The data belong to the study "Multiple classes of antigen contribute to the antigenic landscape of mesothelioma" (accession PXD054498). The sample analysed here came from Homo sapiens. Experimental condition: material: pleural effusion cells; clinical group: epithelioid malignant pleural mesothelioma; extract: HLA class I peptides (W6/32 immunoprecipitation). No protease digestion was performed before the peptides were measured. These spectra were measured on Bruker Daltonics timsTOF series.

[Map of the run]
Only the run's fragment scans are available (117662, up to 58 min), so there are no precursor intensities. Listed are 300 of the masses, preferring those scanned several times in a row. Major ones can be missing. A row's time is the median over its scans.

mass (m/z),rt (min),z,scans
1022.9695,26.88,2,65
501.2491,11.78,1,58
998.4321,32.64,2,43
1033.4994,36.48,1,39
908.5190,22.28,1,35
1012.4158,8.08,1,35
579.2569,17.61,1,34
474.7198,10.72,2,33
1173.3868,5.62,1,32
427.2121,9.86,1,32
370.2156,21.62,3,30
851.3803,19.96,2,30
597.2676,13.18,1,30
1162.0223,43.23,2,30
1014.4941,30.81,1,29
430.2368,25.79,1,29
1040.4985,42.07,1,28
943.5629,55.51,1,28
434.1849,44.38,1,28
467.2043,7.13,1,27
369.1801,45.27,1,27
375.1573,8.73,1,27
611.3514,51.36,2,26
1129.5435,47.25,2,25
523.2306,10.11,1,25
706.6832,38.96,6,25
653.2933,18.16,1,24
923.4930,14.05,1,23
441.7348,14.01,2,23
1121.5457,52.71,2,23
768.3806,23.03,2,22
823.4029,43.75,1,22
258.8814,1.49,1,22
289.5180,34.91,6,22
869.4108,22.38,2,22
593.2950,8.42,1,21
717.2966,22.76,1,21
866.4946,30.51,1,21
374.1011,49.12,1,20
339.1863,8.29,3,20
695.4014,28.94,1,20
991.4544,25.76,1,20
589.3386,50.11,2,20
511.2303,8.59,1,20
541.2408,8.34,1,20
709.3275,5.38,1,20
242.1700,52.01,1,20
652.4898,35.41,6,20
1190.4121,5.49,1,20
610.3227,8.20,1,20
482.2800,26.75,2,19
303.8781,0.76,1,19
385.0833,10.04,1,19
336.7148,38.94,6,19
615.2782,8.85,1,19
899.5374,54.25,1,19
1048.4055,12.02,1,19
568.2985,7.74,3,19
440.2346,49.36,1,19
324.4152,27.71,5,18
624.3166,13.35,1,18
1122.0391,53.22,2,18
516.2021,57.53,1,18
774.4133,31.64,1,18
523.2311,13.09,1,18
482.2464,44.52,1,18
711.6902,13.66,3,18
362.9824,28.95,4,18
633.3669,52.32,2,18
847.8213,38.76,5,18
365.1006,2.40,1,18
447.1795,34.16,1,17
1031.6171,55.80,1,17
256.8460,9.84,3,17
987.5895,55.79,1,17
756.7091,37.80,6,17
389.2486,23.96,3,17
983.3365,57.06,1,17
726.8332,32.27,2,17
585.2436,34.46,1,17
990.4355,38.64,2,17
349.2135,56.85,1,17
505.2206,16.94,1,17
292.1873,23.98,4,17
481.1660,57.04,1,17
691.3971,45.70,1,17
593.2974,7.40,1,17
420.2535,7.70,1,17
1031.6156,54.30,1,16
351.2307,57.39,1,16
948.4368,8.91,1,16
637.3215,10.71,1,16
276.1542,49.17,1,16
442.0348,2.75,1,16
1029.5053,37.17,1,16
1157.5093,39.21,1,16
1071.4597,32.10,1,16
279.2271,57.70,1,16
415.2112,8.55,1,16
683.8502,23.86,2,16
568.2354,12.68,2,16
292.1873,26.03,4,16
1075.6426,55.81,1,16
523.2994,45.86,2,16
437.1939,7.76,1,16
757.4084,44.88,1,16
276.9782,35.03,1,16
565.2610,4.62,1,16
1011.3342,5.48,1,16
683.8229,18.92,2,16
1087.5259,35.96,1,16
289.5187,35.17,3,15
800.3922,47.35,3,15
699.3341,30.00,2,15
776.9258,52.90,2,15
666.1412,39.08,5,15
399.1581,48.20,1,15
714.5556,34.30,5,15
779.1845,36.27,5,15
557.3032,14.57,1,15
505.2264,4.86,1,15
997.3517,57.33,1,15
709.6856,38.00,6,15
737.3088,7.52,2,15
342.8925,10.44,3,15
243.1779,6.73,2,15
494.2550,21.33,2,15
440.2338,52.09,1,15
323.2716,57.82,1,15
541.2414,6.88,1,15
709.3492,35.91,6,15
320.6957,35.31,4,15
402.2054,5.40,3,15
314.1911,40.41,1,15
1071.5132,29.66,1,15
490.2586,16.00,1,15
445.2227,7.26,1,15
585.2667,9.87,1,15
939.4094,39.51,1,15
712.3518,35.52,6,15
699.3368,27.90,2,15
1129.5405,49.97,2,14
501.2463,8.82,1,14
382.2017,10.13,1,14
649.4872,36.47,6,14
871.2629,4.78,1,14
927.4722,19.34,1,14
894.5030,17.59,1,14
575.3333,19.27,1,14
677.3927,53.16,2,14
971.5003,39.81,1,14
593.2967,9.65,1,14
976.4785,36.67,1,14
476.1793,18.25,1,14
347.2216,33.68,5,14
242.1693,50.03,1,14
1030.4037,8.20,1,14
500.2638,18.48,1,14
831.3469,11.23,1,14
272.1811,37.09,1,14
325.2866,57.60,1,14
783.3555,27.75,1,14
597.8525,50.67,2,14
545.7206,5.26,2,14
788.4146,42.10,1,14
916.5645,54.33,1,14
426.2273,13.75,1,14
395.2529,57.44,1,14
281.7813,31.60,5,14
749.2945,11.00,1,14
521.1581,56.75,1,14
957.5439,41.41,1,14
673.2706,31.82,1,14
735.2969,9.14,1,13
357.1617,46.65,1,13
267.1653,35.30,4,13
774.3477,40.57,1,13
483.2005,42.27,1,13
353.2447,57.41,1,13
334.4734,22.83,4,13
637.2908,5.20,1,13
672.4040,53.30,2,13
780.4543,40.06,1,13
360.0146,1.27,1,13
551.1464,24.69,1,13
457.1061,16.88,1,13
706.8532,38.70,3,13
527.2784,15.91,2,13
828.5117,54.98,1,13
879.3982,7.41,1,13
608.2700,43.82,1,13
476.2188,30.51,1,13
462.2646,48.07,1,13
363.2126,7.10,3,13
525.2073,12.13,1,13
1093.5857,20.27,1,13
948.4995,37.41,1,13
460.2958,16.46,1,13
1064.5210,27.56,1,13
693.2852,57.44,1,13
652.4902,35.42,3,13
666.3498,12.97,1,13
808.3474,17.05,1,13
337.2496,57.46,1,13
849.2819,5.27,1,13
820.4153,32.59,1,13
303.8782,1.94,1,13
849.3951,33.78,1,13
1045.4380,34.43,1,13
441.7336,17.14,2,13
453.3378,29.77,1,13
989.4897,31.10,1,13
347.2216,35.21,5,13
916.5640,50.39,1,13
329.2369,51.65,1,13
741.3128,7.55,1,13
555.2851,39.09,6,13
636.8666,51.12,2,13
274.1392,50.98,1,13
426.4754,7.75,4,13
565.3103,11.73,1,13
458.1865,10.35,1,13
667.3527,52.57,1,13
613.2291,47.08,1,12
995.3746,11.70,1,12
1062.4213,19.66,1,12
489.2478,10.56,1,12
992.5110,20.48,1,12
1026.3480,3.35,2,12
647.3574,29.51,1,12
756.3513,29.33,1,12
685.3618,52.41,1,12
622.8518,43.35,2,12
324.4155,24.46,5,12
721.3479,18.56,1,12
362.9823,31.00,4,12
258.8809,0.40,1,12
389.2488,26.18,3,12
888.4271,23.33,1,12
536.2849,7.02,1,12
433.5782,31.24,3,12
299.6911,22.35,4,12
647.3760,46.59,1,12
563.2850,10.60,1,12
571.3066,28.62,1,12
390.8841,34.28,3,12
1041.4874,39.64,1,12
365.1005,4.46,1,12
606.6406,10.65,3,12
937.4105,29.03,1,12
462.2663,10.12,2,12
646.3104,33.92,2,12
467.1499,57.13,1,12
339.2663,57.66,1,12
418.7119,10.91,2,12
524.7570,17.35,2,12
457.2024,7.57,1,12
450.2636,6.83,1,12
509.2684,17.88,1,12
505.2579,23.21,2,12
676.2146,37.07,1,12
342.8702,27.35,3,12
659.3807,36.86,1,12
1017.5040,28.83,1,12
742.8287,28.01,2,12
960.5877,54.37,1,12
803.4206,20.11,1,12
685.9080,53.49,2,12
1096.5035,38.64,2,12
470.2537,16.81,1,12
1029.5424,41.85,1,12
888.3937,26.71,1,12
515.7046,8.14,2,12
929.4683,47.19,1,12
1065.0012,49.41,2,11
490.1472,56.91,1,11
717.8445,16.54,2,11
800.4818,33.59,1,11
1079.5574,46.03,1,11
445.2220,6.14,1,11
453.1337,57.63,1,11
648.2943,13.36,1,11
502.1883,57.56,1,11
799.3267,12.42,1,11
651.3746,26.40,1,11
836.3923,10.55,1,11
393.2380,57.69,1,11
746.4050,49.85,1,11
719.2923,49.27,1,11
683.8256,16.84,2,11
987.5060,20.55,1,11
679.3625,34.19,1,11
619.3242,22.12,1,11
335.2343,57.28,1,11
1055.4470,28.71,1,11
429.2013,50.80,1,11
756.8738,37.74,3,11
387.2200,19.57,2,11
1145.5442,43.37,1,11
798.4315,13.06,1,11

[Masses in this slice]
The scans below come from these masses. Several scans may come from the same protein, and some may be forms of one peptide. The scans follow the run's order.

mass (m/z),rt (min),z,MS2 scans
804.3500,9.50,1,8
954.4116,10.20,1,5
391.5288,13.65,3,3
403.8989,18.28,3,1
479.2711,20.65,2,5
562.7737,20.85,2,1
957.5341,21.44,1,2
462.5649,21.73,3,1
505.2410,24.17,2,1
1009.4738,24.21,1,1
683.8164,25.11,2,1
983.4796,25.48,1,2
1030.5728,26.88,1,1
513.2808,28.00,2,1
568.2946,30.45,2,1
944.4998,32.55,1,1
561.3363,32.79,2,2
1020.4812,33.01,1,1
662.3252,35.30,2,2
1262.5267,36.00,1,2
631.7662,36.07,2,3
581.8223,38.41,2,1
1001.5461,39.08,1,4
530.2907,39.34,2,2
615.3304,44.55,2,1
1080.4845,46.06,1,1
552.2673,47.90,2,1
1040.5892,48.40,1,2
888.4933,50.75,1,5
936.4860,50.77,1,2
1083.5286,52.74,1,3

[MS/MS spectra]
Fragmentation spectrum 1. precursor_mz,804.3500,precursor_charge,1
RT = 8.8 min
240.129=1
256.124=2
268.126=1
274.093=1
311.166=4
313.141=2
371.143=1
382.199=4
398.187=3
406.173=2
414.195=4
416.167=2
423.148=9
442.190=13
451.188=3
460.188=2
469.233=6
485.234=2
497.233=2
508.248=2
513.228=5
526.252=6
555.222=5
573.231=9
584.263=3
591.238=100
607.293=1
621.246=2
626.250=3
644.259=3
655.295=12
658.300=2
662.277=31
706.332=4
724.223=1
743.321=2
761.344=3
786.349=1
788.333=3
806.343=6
Fragment annotation:
y6 591.238
y7 662.277
int PASGE 442.190
b8 655.295
y6-18 573.231
y4 423.148
b6 469.233
b7 526.252
b4 311.166
b5 382.199
y7-18 644.259
int PASG 313.141
int PAS 256.124
b7-18 508.248
int AAP 240.129
Best candidate: AAAPASGEM 99%

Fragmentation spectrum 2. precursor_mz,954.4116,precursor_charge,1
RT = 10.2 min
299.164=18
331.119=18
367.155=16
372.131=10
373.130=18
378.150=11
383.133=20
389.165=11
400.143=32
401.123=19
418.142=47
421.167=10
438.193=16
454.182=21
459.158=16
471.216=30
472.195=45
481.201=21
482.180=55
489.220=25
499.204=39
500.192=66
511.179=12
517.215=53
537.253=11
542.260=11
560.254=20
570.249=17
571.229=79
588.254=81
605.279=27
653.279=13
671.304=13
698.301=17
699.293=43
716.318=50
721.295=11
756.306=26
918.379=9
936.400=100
Fragment annotation:
parent-18 936.400
b6 588.254
b6-17 571.229
b5-17 500.192
b5 517.215
b7 716.318
b4 418.142
b7-17 699.293
b5-18 499.204
b4-18 400.143
b8-17 756.306
a5 489.220
a6 560.254
b4-17 401.123
b3 331.119
int VAQ 299.164
b7-18 698.301
b6-18 570.249
y4 438.193
y3 367.155
int SDSV 389.165
y5 537.253
y7-18 721.295
y4-17 421.167
Best candidate: QSDSVAQGY 99%

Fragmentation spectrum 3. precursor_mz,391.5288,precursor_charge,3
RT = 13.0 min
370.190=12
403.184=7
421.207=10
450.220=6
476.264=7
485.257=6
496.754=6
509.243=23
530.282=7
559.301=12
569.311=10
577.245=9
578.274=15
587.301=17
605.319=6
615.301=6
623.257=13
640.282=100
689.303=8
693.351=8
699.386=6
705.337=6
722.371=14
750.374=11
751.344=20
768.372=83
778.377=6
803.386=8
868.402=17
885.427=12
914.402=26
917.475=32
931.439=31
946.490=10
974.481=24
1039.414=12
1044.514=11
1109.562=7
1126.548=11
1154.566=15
Fragment annotation:
y5 640.282
y6 768.372
y7 931.439
b8-17 974.481
y4 509.243
y6-17 751.344
y5-17 623.257
y8 1044.514
int KMRN 530.282
Best candidate: QLYKMRNGY 99%

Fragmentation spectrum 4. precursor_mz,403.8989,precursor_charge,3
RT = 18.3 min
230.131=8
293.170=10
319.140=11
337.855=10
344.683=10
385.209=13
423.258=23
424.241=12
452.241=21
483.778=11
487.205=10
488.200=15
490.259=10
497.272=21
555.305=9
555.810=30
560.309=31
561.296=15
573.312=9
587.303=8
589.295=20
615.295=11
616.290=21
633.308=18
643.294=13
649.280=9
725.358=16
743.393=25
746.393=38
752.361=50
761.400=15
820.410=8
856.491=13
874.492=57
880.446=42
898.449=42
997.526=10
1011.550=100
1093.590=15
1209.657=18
Fragment annotation:
y7 1011.550
y6 874.492
y5 746.393
y4 560.309
y8(2+) 555.810
y3 423.258
int HKW 452.241
int HKWH 589.295
y8-17 1093.590
b6-18(2+) 385.209
int KWHY 615.295
int WHY 487.205
y7(3+) 337.855
Best candidate: VVHKWHYKL 99%

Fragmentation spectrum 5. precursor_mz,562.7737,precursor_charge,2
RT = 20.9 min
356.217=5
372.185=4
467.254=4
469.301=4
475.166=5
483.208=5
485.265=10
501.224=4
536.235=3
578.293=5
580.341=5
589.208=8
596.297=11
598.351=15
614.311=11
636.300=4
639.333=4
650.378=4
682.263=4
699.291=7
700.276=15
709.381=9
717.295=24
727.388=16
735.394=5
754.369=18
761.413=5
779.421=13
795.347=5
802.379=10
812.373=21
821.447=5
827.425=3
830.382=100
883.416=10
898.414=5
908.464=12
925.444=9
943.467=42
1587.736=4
Fragment annotation:
b7 830.382
b8 943.467
b6 717.295
b7-18 812.373
b6-17 700.276
y6 779.421
y7 908.464
a7 802.379
int ENKL 485.265
b8-18 925.444
b5 589.208
b6-18 699.291
y6-18 761.413
b4 475.166
y5 650.378
int EENK 501.224
int ENK 372.185
Best candidate: DTEENKLIY 99%

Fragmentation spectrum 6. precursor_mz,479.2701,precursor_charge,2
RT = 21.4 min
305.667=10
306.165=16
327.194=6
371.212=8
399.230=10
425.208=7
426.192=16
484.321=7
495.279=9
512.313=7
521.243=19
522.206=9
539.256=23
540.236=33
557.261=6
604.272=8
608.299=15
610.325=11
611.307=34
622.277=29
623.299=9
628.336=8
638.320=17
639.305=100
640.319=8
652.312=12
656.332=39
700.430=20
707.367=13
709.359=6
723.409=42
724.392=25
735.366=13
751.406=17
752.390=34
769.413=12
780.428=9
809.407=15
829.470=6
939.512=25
Fragment annotation:
b6-17 639.305
b6 656.332
b7-17 752.390
b5-17 540.236
b5-18 539.256
y7 700.430
b7-18 751.406
b6-18 638.320
b4-17 426.192
b8-17 809.407
b7 769.413
int GKNV 399.230
a6 628.336
b6-17 iso1 640.319
b4-18 425.208
b5 557.261
int NVI 327.194
y8 829.470
Best candidate: QEGKNVIGL 99%

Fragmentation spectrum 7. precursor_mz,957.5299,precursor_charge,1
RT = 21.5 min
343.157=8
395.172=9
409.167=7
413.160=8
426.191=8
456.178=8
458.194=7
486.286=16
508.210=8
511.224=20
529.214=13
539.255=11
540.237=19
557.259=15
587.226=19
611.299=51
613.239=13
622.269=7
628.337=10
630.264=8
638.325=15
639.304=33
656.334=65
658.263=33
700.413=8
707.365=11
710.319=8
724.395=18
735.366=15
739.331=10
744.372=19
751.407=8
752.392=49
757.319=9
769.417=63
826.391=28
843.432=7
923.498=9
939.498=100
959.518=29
The same neutral mass as scan 6, at another charge and at about the same time. Shared peaks include scan 6's b5, b6, b7 and y7.
Fragment annotation:
parent-18 939.498
b6 656.334
b7 769.417
b7-17 752.392
b6-17 639.304
b5-17 540.237
b5 557.259
b6-18 638.325
b5-18 539.255
a6 628.337
b7-18 751.407
b4-17 426.191
y7 700.413
Best candidate: QEGKNVIGL 95%

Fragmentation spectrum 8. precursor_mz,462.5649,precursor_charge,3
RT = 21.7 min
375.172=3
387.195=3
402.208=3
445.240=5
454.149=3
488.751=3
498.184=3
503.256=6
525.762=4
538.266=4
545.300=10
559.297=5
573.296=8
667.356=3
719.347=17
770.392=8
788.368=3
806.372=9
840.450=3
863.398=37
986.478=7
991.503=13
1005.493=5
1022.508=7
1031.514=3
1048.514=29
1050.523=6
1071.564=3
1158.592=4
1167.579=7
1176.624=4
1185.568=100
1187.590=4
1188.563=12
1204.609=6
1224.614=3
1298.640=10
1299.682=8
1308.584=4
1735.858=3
Fragment annotation:
y10 1185.568
y7 863.398
y9 1048.514
y5 719.347
y8 991.503
y11 1298.640
y6 806.372
y10-18 1167.579
b11 1204.609
b10(2+) 559.297
a11 1176.624
int SFRF 538.266
b11-17 1187.590
y6-18 788.368
b7 667.356
Best candidate: SLHGKGSFRFSY 99%

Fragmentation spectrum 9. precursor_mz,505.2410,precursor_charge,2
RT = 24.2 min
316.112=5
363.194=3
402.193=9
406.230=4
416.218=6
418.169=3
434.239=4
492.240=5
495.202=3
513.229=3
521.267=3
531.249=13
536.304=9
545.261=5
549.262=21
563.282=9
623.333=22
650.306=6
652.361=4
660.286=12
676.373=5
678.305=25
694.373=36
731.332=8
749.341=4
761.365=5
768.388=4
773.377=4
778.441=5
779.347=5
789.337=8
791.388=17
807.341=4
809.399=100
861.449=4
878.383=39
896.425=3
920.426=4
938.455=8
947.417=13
Fragment annotation:
y7 809.399
b8 878.383
y6 694.373
y5 623.333
y7-18 791.388
y4 536.304
int DASK 402.193
b7-18 731.332
b3 316.112
int SKFE 492.240
b7 749.341
y8-18 920.426
int ASKF 434.239
int SKF 363.194
Best candidate: AEDASKFEL 99%

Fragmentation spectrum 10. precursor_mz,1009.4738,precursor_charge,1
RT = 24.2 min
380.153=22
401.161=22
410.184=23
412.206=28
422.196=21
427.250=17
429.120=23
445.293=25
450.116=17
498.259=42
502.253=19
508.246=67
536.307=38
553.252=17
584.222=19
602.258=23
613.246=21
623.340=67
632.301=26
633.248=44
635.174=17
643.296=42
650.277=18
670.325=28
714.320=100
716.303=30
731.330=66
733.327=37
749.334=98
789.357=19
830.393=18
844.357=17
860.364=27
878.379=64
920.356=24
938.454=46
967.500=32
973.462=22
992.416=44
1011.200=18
The same neutral mass as scan 9, in a different charge state and at about the same time. Recurring here: scan 9's b7, b8, y4 and y5.
Fragment annotation:
b7 749.334
y5 623.340
b7-18 731.330
b8 878.379
y8 938.454
parent-17 992.416
y4 536.307
b8-18 860.364
b6 602.258
Best candidate: AEDASKFEL 99%

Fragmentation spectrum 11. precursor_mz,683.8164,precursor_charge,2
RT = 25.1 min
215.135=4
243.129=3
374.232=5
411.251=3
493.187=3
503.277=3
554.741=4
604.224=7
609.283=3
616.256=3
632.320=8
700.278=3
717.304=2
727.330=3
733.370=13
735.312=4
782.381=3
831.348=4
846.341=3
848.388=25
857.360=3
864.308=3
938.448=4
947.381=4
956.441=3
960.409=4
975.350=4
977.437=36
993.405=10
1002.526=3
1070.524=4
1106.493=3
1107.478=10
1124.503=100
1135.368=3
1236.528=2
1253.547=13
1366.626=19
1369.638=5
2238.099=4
Fragment annotation:
y9 1124.503
y8 977.437
y7 848.388
parent 1366.626
y10 1253.547
y6 733.370
b8 993.405
y5 632.320
y3 374.232
y8-17 960.409
y7-17 831.348
a2 215.135
b6 735.312
y4 503.277
b7-18 846.341
y9-18 1106.493
b2 243.129
int FEDT 493.187
b5-18 616.256
y10-17 1236.528
b6-18 717.304
Best candidate: LEFEDTEENKL 99%

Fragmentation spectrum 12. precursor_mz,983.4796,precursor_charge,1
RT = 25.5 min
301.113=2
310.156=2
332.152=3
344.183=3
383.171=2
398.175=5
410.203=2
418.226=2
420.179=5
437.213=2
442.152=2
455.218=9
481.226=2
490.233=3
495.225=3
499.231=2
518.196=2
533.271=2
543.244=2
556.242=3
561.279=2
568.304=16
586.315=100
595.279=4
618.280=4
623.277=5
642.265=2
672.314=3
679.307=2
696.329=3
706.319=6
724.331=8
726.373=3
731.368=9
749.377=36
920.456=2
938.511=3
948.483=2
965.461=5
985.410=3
Fragment annotation:
y6 586.315
y7 749.377
y6-18 568.304
y7-18 731.368
int PAGTQ 455.218
b7 724.331
b7-18 706.319
parent-18 965.461
b6 623.277
a6 595.279
a7 696.329
b4 495.225
int YPA 332.152
y4 418.226
Best candidate: AYYPAGTQL 99%

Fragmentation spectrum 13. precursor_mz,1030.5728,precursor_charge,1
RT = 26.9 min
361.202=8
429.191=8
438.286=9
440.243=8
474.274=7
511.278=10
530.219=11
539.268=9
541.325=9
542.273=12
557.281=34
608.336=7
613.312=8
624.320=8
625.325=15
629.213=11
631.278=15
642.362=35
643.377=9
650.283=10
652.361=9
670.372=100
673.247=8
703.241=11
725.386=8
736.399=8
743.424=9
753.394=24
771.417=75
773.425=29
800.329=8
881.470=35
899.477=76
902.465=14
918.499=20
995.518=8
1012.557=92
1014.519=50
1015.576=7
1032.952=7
Fragment annotation:
b6 670.372
parent-18 1012.557
b8 899.477
b7 771.417
a6 642.362
b8-18 881.470
b5 557.281
y7 773.425
b7-18 753.394
y8 902.465
b5-18 539.268
a7 743.424
b6-18 652.361
y3 361.202
int EIGE 429.191
y4 474.274
Best candidate: KEIGELTQL 99%

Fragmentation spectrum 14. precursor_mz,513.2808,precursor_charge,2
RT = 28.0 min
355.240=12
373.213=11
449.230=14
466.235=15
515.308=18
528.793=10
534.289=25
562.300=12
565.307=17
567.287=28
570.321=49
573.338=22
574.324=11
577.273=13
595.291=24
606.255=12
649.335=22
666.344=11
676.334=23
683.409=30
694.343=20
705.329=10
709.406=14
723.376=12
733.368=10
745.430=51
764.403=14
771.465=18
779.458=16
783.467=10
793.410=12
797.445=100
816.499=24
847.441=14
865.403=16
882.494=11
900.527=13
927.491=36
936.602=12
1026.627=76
Fragment annotation:
y7 797.445
y5 570.321
y6 683.409
b6-18 676.334
b6 694.343
int NLTH 466.235
b7 793.410
a6 666.344
Best candidate: VENLTHVTL 99%

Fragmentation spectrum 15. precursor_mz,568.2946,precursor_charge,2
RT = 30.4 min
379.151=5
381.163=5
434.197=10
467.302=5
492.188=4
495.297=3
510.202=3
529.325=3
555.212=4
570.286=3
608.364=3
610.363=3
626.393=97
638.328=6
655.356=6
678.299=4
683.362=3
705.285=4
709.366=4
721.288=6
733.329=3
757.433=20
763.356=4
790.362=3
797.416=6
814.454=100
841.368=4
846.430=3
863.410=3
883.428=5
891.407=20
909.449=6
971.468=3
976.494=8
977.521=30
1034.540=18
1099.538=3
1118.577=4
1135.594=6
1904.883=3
Fragment annotation:
y7 814.454
y5 626.393
y8 977.521
y6 757.433
b8 891.407
y9 1034.540
parent 1135.594
y7-17 797.416
b4 379.151
b7 763.356
b5-18 492.188
a8 863.410
b5 510.202
int PRQI 495.297
Best candidate: TGYGMPRQIL 99%

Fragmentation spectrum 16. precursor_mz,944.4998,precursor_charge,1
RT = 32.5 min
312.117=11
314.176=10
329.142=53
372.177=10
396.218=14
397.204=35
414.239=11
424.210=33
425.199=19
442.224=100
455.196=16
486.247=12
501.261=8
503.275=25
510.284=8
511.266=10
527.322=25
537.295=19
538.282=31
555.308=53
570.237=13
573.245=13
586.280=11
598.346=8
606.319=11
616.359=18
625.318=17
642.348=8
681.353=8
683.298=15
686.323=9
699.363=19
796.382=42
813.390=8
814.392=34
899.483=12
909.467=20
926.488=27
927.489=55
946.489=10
Fragment annotation:
b4 442.224
b3 329.142
b5 555.308
b8-17 796.382
b4-18 424.210
b5-17 538.282
parent-18 926.488
y5 503.275
b5-18 537.295
b4-17 425.199
b7 699.363
y6 616.359
b6-17 625.318
y5-17 486.247
y4-18 372.177
b6 642.348
b8 813.390
y6-18 598.346
b7-18 681.353
Best candidate: QEALISGNL 99%

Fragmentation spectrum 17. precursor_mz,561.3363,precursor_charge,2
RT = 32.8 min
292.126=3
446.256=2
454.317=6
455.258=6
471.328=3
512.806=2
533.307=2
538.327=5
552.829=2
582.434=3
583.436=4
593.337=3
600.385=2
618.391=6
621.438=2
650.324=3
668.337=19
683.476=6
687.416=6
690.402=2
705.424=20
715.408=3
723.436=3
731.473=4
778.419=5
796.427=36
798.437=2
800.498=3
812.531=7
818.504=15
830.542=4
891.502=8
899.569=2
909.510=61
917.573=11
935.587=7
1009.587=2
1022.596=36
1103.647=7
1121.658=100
Fragment annotation:
parent 1121.658
y7 909.510
y6 796.427
y8 1022.596
y5 668.337
b8 917.573
y7-18 891.502
b7-18 812.531
y7(2+) 455.258
b6 683.476
y6-18 778.419
b7 830.542
int LKKT 471.328
y5-18 650.324
y2 292.126
b5 582.434
y7-18(2+) 446.256
b8-18 899.569
Best candidate: VLLKKTFSW 99%

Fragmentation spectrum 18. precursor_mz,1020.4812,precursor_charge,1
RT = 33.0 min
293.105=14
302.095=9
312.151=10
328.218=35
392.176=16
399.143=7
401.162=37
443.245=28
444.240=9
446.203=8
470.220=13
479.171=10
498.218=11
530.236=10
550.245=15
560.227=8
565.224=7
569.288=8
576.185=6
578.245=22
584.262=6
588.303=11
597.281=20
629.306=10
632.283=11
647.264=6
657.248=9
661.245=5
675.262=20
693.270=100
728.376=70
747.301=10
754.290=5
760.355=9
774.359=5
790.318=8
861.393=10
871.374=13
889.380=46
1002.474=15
Fragment annotation:
b6 693.270
y7 728.376
b8 889.380
int VGED 401.162
y3 328.218
y4 443.245
b5 578.245
b6-18 675.262
b3 392.176
a5 550.245
parent-18 1002.474
b2 293.105
b8-18 871.374
a8 861.393
y6 629.306
int DPV 312.151
int GED 302.095
b5-18 560.227
b7 790.318
int GEDP 399.143
Best candidate: YEVGEDPVL 99%

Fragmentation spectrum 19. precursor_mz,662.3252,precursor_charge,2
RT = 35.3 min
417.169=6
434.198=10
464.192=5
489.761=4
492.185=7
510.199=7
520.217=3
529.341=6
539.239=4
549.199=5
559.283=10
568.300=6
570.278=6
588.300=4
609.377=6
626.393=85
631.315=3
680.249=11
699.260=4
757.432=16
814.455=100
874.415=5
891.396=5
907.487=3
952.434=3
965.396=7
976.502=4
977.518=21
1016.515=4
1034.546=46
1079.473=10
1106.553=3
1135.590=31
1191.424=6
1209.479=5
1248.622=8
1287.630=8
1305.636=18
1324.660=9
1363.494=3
Relative to scan 15, the neutral mass is about 188.06 Da heavier. The peaks in common include that scan's y5, y6, y7, y8 and y9. Moved by the same mass: that scan's b8 to 1079.473 (b10 here).
Fragment annotation:
y7 814.455
y5 626.393
y9 1034.546
y10 1135.590
y8 977.518
y6 757.432
b7-18 680.249
b10 1079.473
y10-18(2+) 559.283
y11-18 1248.622
b5-18 492.185
b5 510.199
y4 529.341
y10(2+) 568.300
y5-17 609.377
b6-18 549.199
Best candidate: GMTGYGMPRQIL 99%

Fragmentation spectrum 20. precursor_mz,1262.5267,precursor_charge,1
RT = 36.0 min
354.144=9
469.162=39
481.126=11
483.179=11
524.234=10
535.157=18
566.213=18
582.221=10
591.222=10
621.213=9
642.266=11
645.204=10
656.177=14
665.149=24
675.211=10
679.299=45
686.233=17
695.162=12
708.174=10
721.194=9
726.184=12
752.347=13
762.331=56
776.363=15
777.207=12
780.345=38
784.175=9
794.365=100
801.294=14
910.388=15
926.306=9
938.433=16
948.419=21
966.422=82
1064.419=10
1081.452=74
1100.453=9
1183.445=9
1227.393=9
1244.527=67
Fragment annotation:
y6 794.365
b8 966.422
b9 1081.452
parent-18 1244.527
b7-18 762.331
b6 679.299
b4 469.162
b7 780.345
b8-18 948.419
b5 566.213
a8 938.433
y6-18 776.363
a7 752.347
y3 483.179
b3 354.144
Best candidate: HTDDPLTWDY 99%

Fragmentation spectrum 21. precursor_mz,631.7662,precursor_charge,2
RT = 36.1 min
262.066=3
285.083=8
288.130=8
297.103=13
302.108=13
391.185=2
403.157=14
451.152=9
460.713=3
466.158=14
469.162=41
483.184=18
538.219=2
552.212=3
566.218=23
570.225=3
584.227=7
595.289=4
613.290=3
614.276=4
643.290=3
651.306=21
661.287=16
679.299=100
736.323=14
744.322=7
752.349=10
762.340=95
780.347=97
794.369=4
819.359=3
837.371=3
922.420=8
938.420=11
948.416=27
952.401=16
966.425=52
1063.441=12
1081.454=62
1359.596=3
Same neutral mass as scan 20, in a different charge state and at about the same time. Recurring here: that scan's b4, b5, b6, b7, b8, b9, y3 and y6.
Fragment annotation:
b6 679.299
b7 780.347
b7-18 762.340
b9 1081.454
b8 966.425
b4 469.162
b8-18 948.416
b5 566.218
a6 651.306
y3 483.184
b6-18 661.287
int TWD 403.157
y2 297.103
int WD 302.108
b9-18 1063.441
a8 938.420
a7 752.349
b4-18 451.152
int TW 288.130
y4 584.227
y6 794.369
int PLTWD 613.290
a5 538.219
Best candidate: HTDDPLTWDY 99%

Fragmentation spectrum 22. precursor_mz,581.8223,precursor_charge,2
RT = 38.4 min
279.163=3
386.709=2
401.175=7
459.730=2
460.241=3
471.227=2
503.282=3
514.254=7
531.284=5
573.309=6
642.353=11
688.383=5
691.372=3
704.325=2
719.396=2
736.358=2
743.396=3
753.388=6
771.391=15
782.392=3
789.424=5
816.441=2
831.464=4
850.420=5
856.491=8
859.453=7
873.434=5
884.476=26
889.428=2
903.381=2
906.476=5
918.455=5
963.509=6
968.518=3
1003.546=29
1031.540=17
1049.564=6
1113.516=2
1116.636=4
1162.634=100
Fragment annotation:
parent 1162.634
a8 1003.546
b7 884.476
b8 1031.540
b6 771.391
b5 642.353
a7 856.491
b4 514.254
b3 401.175
b6-18 753.388
parent-17(2+) 573.309
y2 279.163
y4-18 503.282
a6 743.396
Best candidate: REDIKELFL 99%

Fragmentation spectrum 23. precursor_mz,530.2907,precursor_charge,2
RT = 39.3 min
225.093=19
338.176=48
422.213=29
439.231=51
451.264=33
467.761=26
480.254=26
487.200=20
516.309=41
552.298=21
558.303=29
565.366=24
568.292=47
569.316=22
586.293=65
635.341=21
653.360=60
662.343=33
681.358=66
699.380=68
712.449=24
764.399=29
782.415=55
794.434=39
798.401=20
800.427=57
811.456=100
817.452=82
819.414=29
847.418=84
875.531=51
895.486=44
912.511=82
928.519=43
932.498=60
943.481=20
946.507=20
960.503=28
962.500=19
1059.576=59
Fragment annotation:
y7 811.456
y8 912.511
b6 699.380
b6-18 681.358
b5 586.293
parent 1059.576
b7 800.427
b7-18 782.415
int TLSH 439.231
int LSH 338.176
b5-18 568.292
y8-17 895.486
y7-17 794.434
int LSHI 451.264
a5 558.303
int HITQ 480.254
Best candidate: FTLSHITQL 99%

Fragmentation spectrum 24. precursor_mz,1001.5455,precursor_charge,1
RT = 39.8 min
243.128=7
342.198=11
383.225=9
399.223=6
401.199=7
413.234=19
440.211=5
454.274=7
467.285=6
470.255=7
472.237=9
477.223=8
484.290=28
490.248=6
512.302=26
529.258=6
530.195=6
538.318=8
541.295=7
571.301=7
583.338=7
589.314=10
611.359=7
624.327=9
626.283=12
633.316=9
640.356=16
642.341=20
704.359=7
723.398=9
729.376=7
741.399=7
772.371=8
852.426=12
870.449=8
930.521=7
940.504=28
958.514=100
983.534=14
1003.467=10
Fragment annotation:
b5 512.302
y7-18 642.341
b4 413.234
b7 640.356
parent-18 983.534
b9-18 852.426
b3 342.198
y6 589.314
y5-18 472.237
b8-18 723.398
b9 870.449
b6 583.338
y6-18 571.301
b8 741.399
b2 243.128
y4-18 401.199
y5 490.248
int EVAV 399.223
Best candidate: LEVAVAGTEL 99%

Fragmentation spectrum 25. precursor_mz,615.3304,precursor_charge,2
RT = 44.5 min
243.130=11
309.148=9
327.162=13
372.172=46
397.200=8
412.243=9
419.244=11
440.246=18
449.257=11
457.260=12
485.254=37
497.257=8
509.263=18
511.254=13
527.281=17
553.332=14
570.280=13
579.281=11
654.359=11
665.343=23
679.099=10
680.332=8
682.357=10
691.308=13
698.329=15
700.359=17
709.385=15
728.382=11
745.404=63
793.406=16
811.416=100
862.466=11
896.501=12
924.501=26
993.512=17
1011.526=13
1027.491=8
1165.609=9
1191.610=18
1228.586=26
Fragment annotation:
b7 811.416
y7 745.404
b3 372.172
b4 485.254
b8 924.501
b6-18 665.343
int LPTQ 440.246
b9-18 993.512
int PTQIS 527.281
b7-18 793.406
b9 1011.526
int PTQ 327.162
a8 896.501
a4 457.260
b2 243.130
y7-17 728.382
y4 419.244
int PTQ-18 309.148
Best candidate: IEELPTQISSL 99%

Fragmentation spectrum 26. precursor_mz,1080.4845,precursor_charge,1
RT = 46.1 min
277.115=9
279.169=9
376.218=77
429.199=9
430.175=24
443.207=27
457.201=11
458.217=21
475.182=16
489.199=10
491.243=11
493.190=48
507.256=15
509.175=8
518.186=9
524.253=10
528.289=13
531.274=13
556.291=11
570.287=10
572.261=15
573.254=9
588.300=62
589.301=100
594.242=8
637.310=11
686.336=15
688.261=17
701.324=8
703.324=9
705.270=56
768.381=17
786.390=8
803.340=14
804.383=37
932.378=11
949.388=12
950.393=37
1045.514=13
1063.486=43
Fragment annotation:
y3 376.218
y5 588.300
b6 705.270
b4 493.190
y7 804.383
b4-18 475.182
b8 949.388
y4 491.243
int PDPF 457.201
y5-18 570.287
b2 277.115
y6 703.324
y2 279.169
Best candidate: FETDPDPFL 99%

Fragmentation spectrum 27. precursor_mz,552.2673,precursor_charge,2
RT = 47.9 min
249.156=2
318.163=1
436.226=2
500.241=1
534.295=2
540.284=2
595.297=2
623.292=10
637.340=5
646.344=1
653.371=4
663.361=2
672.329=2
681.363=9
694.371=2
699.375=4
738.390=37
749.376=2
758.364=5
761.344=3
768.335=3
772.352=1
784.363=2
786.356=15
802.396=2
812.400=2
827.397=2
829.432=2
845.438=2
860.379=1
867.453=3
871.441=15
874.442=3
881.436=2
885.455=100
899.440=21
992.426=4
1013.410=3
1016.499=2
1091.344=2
Fragment annotation:
y6 885.455
y5 738.390
b7 899.440
b6 786.356
a7 871.441
b5 623.292
y4 637.340
a6 758.364
y6-18 867.453
b6-18 768.335
y7 1016.499
int TRYL 534.295
b7-18 881.436
a5 595.297
y7-17(2+) 500.241
Best candidate: SMFTRYLW 99%

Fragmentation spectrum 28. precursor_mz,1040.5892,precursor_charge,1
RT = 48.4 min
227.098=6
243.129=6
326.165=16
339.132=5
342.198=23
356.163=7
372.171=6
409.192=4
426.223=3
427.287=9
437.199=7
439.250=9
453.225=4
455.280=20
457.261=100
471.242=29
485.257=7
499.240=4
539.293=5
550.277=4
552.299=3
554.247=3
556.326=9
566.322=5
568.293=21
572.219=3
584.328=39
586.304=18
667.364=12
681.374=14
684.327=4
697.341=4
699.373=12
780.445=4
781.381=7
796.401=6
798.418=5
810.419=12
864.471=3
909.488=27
Fragment annotation:
y4 457.261
b5 584.328
int EVIE 471.242
b8 909.488
b3 342.198
y5-18 568.293
b4 455.280
y5 586.304
int PEV 326.165
b6 681.374
b7 810.419
y6 699.373
a4 427.287
a5 556.326
y4-18 439.250
b2 243.129
int EP 227.098
b5-18 566.322
y7-18 780.445
Best candidate: LEVIEPEVL 99%

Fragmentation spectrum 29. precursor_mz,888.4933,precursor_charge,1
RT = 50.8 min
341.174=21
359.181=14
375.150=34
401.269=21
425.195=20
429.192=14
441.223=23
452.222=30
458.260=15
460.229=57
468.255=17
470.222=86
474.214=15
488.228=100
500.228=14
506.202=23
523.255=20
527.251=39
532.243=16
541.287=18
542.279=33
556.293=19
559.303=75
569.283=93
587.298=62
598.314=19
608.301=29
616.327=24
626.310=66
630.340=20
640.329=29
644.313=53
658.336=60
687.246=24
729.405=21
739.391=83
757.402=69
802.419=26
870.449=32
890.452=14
Fragment annotation:
b5 488.228
b6-18 569.283
b5-18 470.222
b8-18 739.391
a6 559.303
b8 757.402
b7-18 626.310
b6 587.298
a5 460.229
b7 644.313
b4 375.150
a7 616.327
y4 401.269
a8 729.405
Best candidate: TESGLVGLL 85%; alternatively TEKEVALV 5%; alternatively GLSETVGIL 5%

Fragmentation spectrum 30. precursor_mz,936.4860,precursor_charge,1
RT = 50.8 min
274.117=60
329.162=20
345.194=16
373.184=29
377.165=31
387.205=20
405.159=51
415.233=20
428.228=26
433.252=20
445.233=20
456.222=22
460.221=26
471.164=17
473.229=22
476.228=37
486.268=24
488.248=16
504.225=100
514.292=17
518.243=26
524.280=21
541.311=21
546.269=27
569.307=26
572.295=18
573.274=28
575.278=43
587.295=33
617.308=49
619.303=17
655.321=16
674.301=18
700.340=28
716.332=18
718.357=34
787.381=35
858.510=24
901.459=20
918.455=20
Fragment annotation:
b5 504.225
b3 274.117
b4 405.159
b6 617.308
a5 476.228
b8-18 787.381
b7 718.357
a4 377.165
int AAMV 373.184
b7-18 700.340
int AMVL 415.233
parent-18 918.455
y4 433.252
Best candidate: MAAMVLTSL 99%

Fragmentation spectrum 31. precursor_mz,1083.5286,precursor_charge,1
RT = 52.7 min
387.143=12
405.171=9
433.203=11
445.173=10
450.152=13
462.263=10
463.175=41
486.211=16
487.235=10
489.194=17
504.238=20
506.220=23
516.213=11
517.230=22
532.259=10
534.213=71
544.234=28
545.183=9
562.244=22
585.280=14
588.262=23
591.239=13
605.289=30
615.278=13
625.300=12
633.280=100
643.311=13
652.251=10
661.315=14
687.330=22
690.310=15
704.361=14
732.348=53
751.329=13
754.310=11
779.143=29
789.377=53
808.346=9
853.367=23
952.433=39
Fragment annotation:
b6 633.280
b5 534.213
b8 789.377
b7 732.348
b4 463.175
b9 952.433
a6 605.289
a5 506.220
a7 704.361
b6-18 615.278
int FDAV 433.203
Best candidate: AEFDAVVGYL 99%

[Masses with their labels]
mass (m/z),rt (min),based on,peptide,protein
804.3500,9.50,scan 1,AAAPASGEM,ANKLE2
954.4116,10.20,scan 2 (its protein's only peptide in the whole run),QSDSVAQGY,IDH1 (rests on one peptide)
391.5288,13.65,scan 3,QLYKMRNGY,PSMB2
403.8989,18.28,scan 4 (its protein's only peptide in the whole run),VVHKWHYKL,THOC2 (rests on one peptide)
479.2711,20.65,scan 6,QEGKNVIGL,TAGLN2
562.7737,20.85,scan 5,DTEENKLIY,ARL2BP
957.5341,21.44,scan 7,QEGKNVIGL,TAGLN2
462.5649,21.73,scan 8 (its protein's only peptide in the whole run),SLHGKGSFRFSY,C9 (rests on one peptide)
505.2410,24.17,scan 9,AEDASKFEL,NCDN
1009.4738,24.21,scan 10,AEDASKFEL,NCDN
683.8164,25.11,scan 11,LEFEDTEENKL,ARL2BP
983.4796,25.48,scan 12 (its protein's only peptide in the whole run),AYYPAGTQL,ESRP1 (rests on one peptide)
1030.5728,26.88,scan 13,KEIGELTQL,RSU1
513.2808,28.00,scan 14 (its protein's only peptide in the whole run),VENLTHVTL,DCTN4 (rests on one peptide)
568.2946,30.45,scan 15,TGYGMPRQIL,TAGLN2
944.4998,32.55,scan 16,QEALISGNL,DOCK8
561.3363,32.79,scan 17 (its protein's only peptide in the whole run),VLLKKTFSW,SLC35D1 (rests on one peptide)
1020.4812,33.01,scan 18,YEVGEDPVL,MAN2B2
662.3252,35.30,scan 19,GMTGYGMPRQIL,TAGLN2
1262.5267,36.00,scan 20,HTDDPLTWDY,UTP6
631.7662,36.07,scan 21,HTDDPLTWDY,UTP6
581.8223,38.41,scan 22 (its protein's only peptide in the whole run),REDIKELFL,LY86 (rests on one peptide)
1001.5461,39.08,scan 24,LEVAVAGTEL,UTP6
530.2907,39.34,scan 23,FTLSHITQL,RSU1
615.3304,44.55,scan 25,IEELPTQISSL,RSU1
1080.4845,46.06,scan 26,FETDPDPFL,ZNF395
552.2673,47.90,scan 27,SMFTRYLW,MAN2B2
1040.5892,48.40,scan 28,LEVIEPEVL,NR3C1
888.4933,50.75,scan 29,TESGLVGLL,DOCK8 (or a close relative)
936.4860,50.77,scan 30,MAAMVLTSL,ZNF395
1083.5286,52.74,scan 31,AEFDAVVGYL,ARL2BP

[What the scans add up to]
- Scans 5, 11 and 31: 3 peptides of ADP-ribosylation factor-like protein 2-binding protein (ARL2BP, Q9Y2Y0). These scans cover residues 19-28 and 50-62 of its 163 residues.
- Scans 6, 7, 15 and 19: 3 peptides of Transgelin-2 (TAGLN2, P37802). These scans cover residues 168-176 and 188-199 of its 199 residues.
- Scans 13, 23 and 25: 3 peptides of Ras suppressor protein 1 (RSU1, Q15404). These scans cover residues 37-45, 75-85 and 174-182 of its 277 residues.
- Scans 16 and 29: 2 peptides of Dedicator of cytokinesis protein 8 (DOCK8, Q8NF50). These scans cover residues 1421-1429 and 1724-1732 of its 2099 residues. 1 of the peptides could also come from a close relative.
- Scans 18 and 27: 2 peptides of Epididymis-specific alpha-mannosidase (MAN2B2, Q9Y2E5). These scans cover residues 384-391 and 921-929 of its 1009 residues.
- Scans 20, 21 and 24: 2 peptides of U3 small nucleolar RNA-associated protein 6 homolog (UTP6, Q9NYH9). These scans cover residues 267-276 and 389-398 of its 597 residues.
- Scans 26 and 30: 2 peptides of Zinc finger protein 395 (ZNF395, Q9H8N7). These scans cover residues 169-177 and 255-263 of its 513 residues.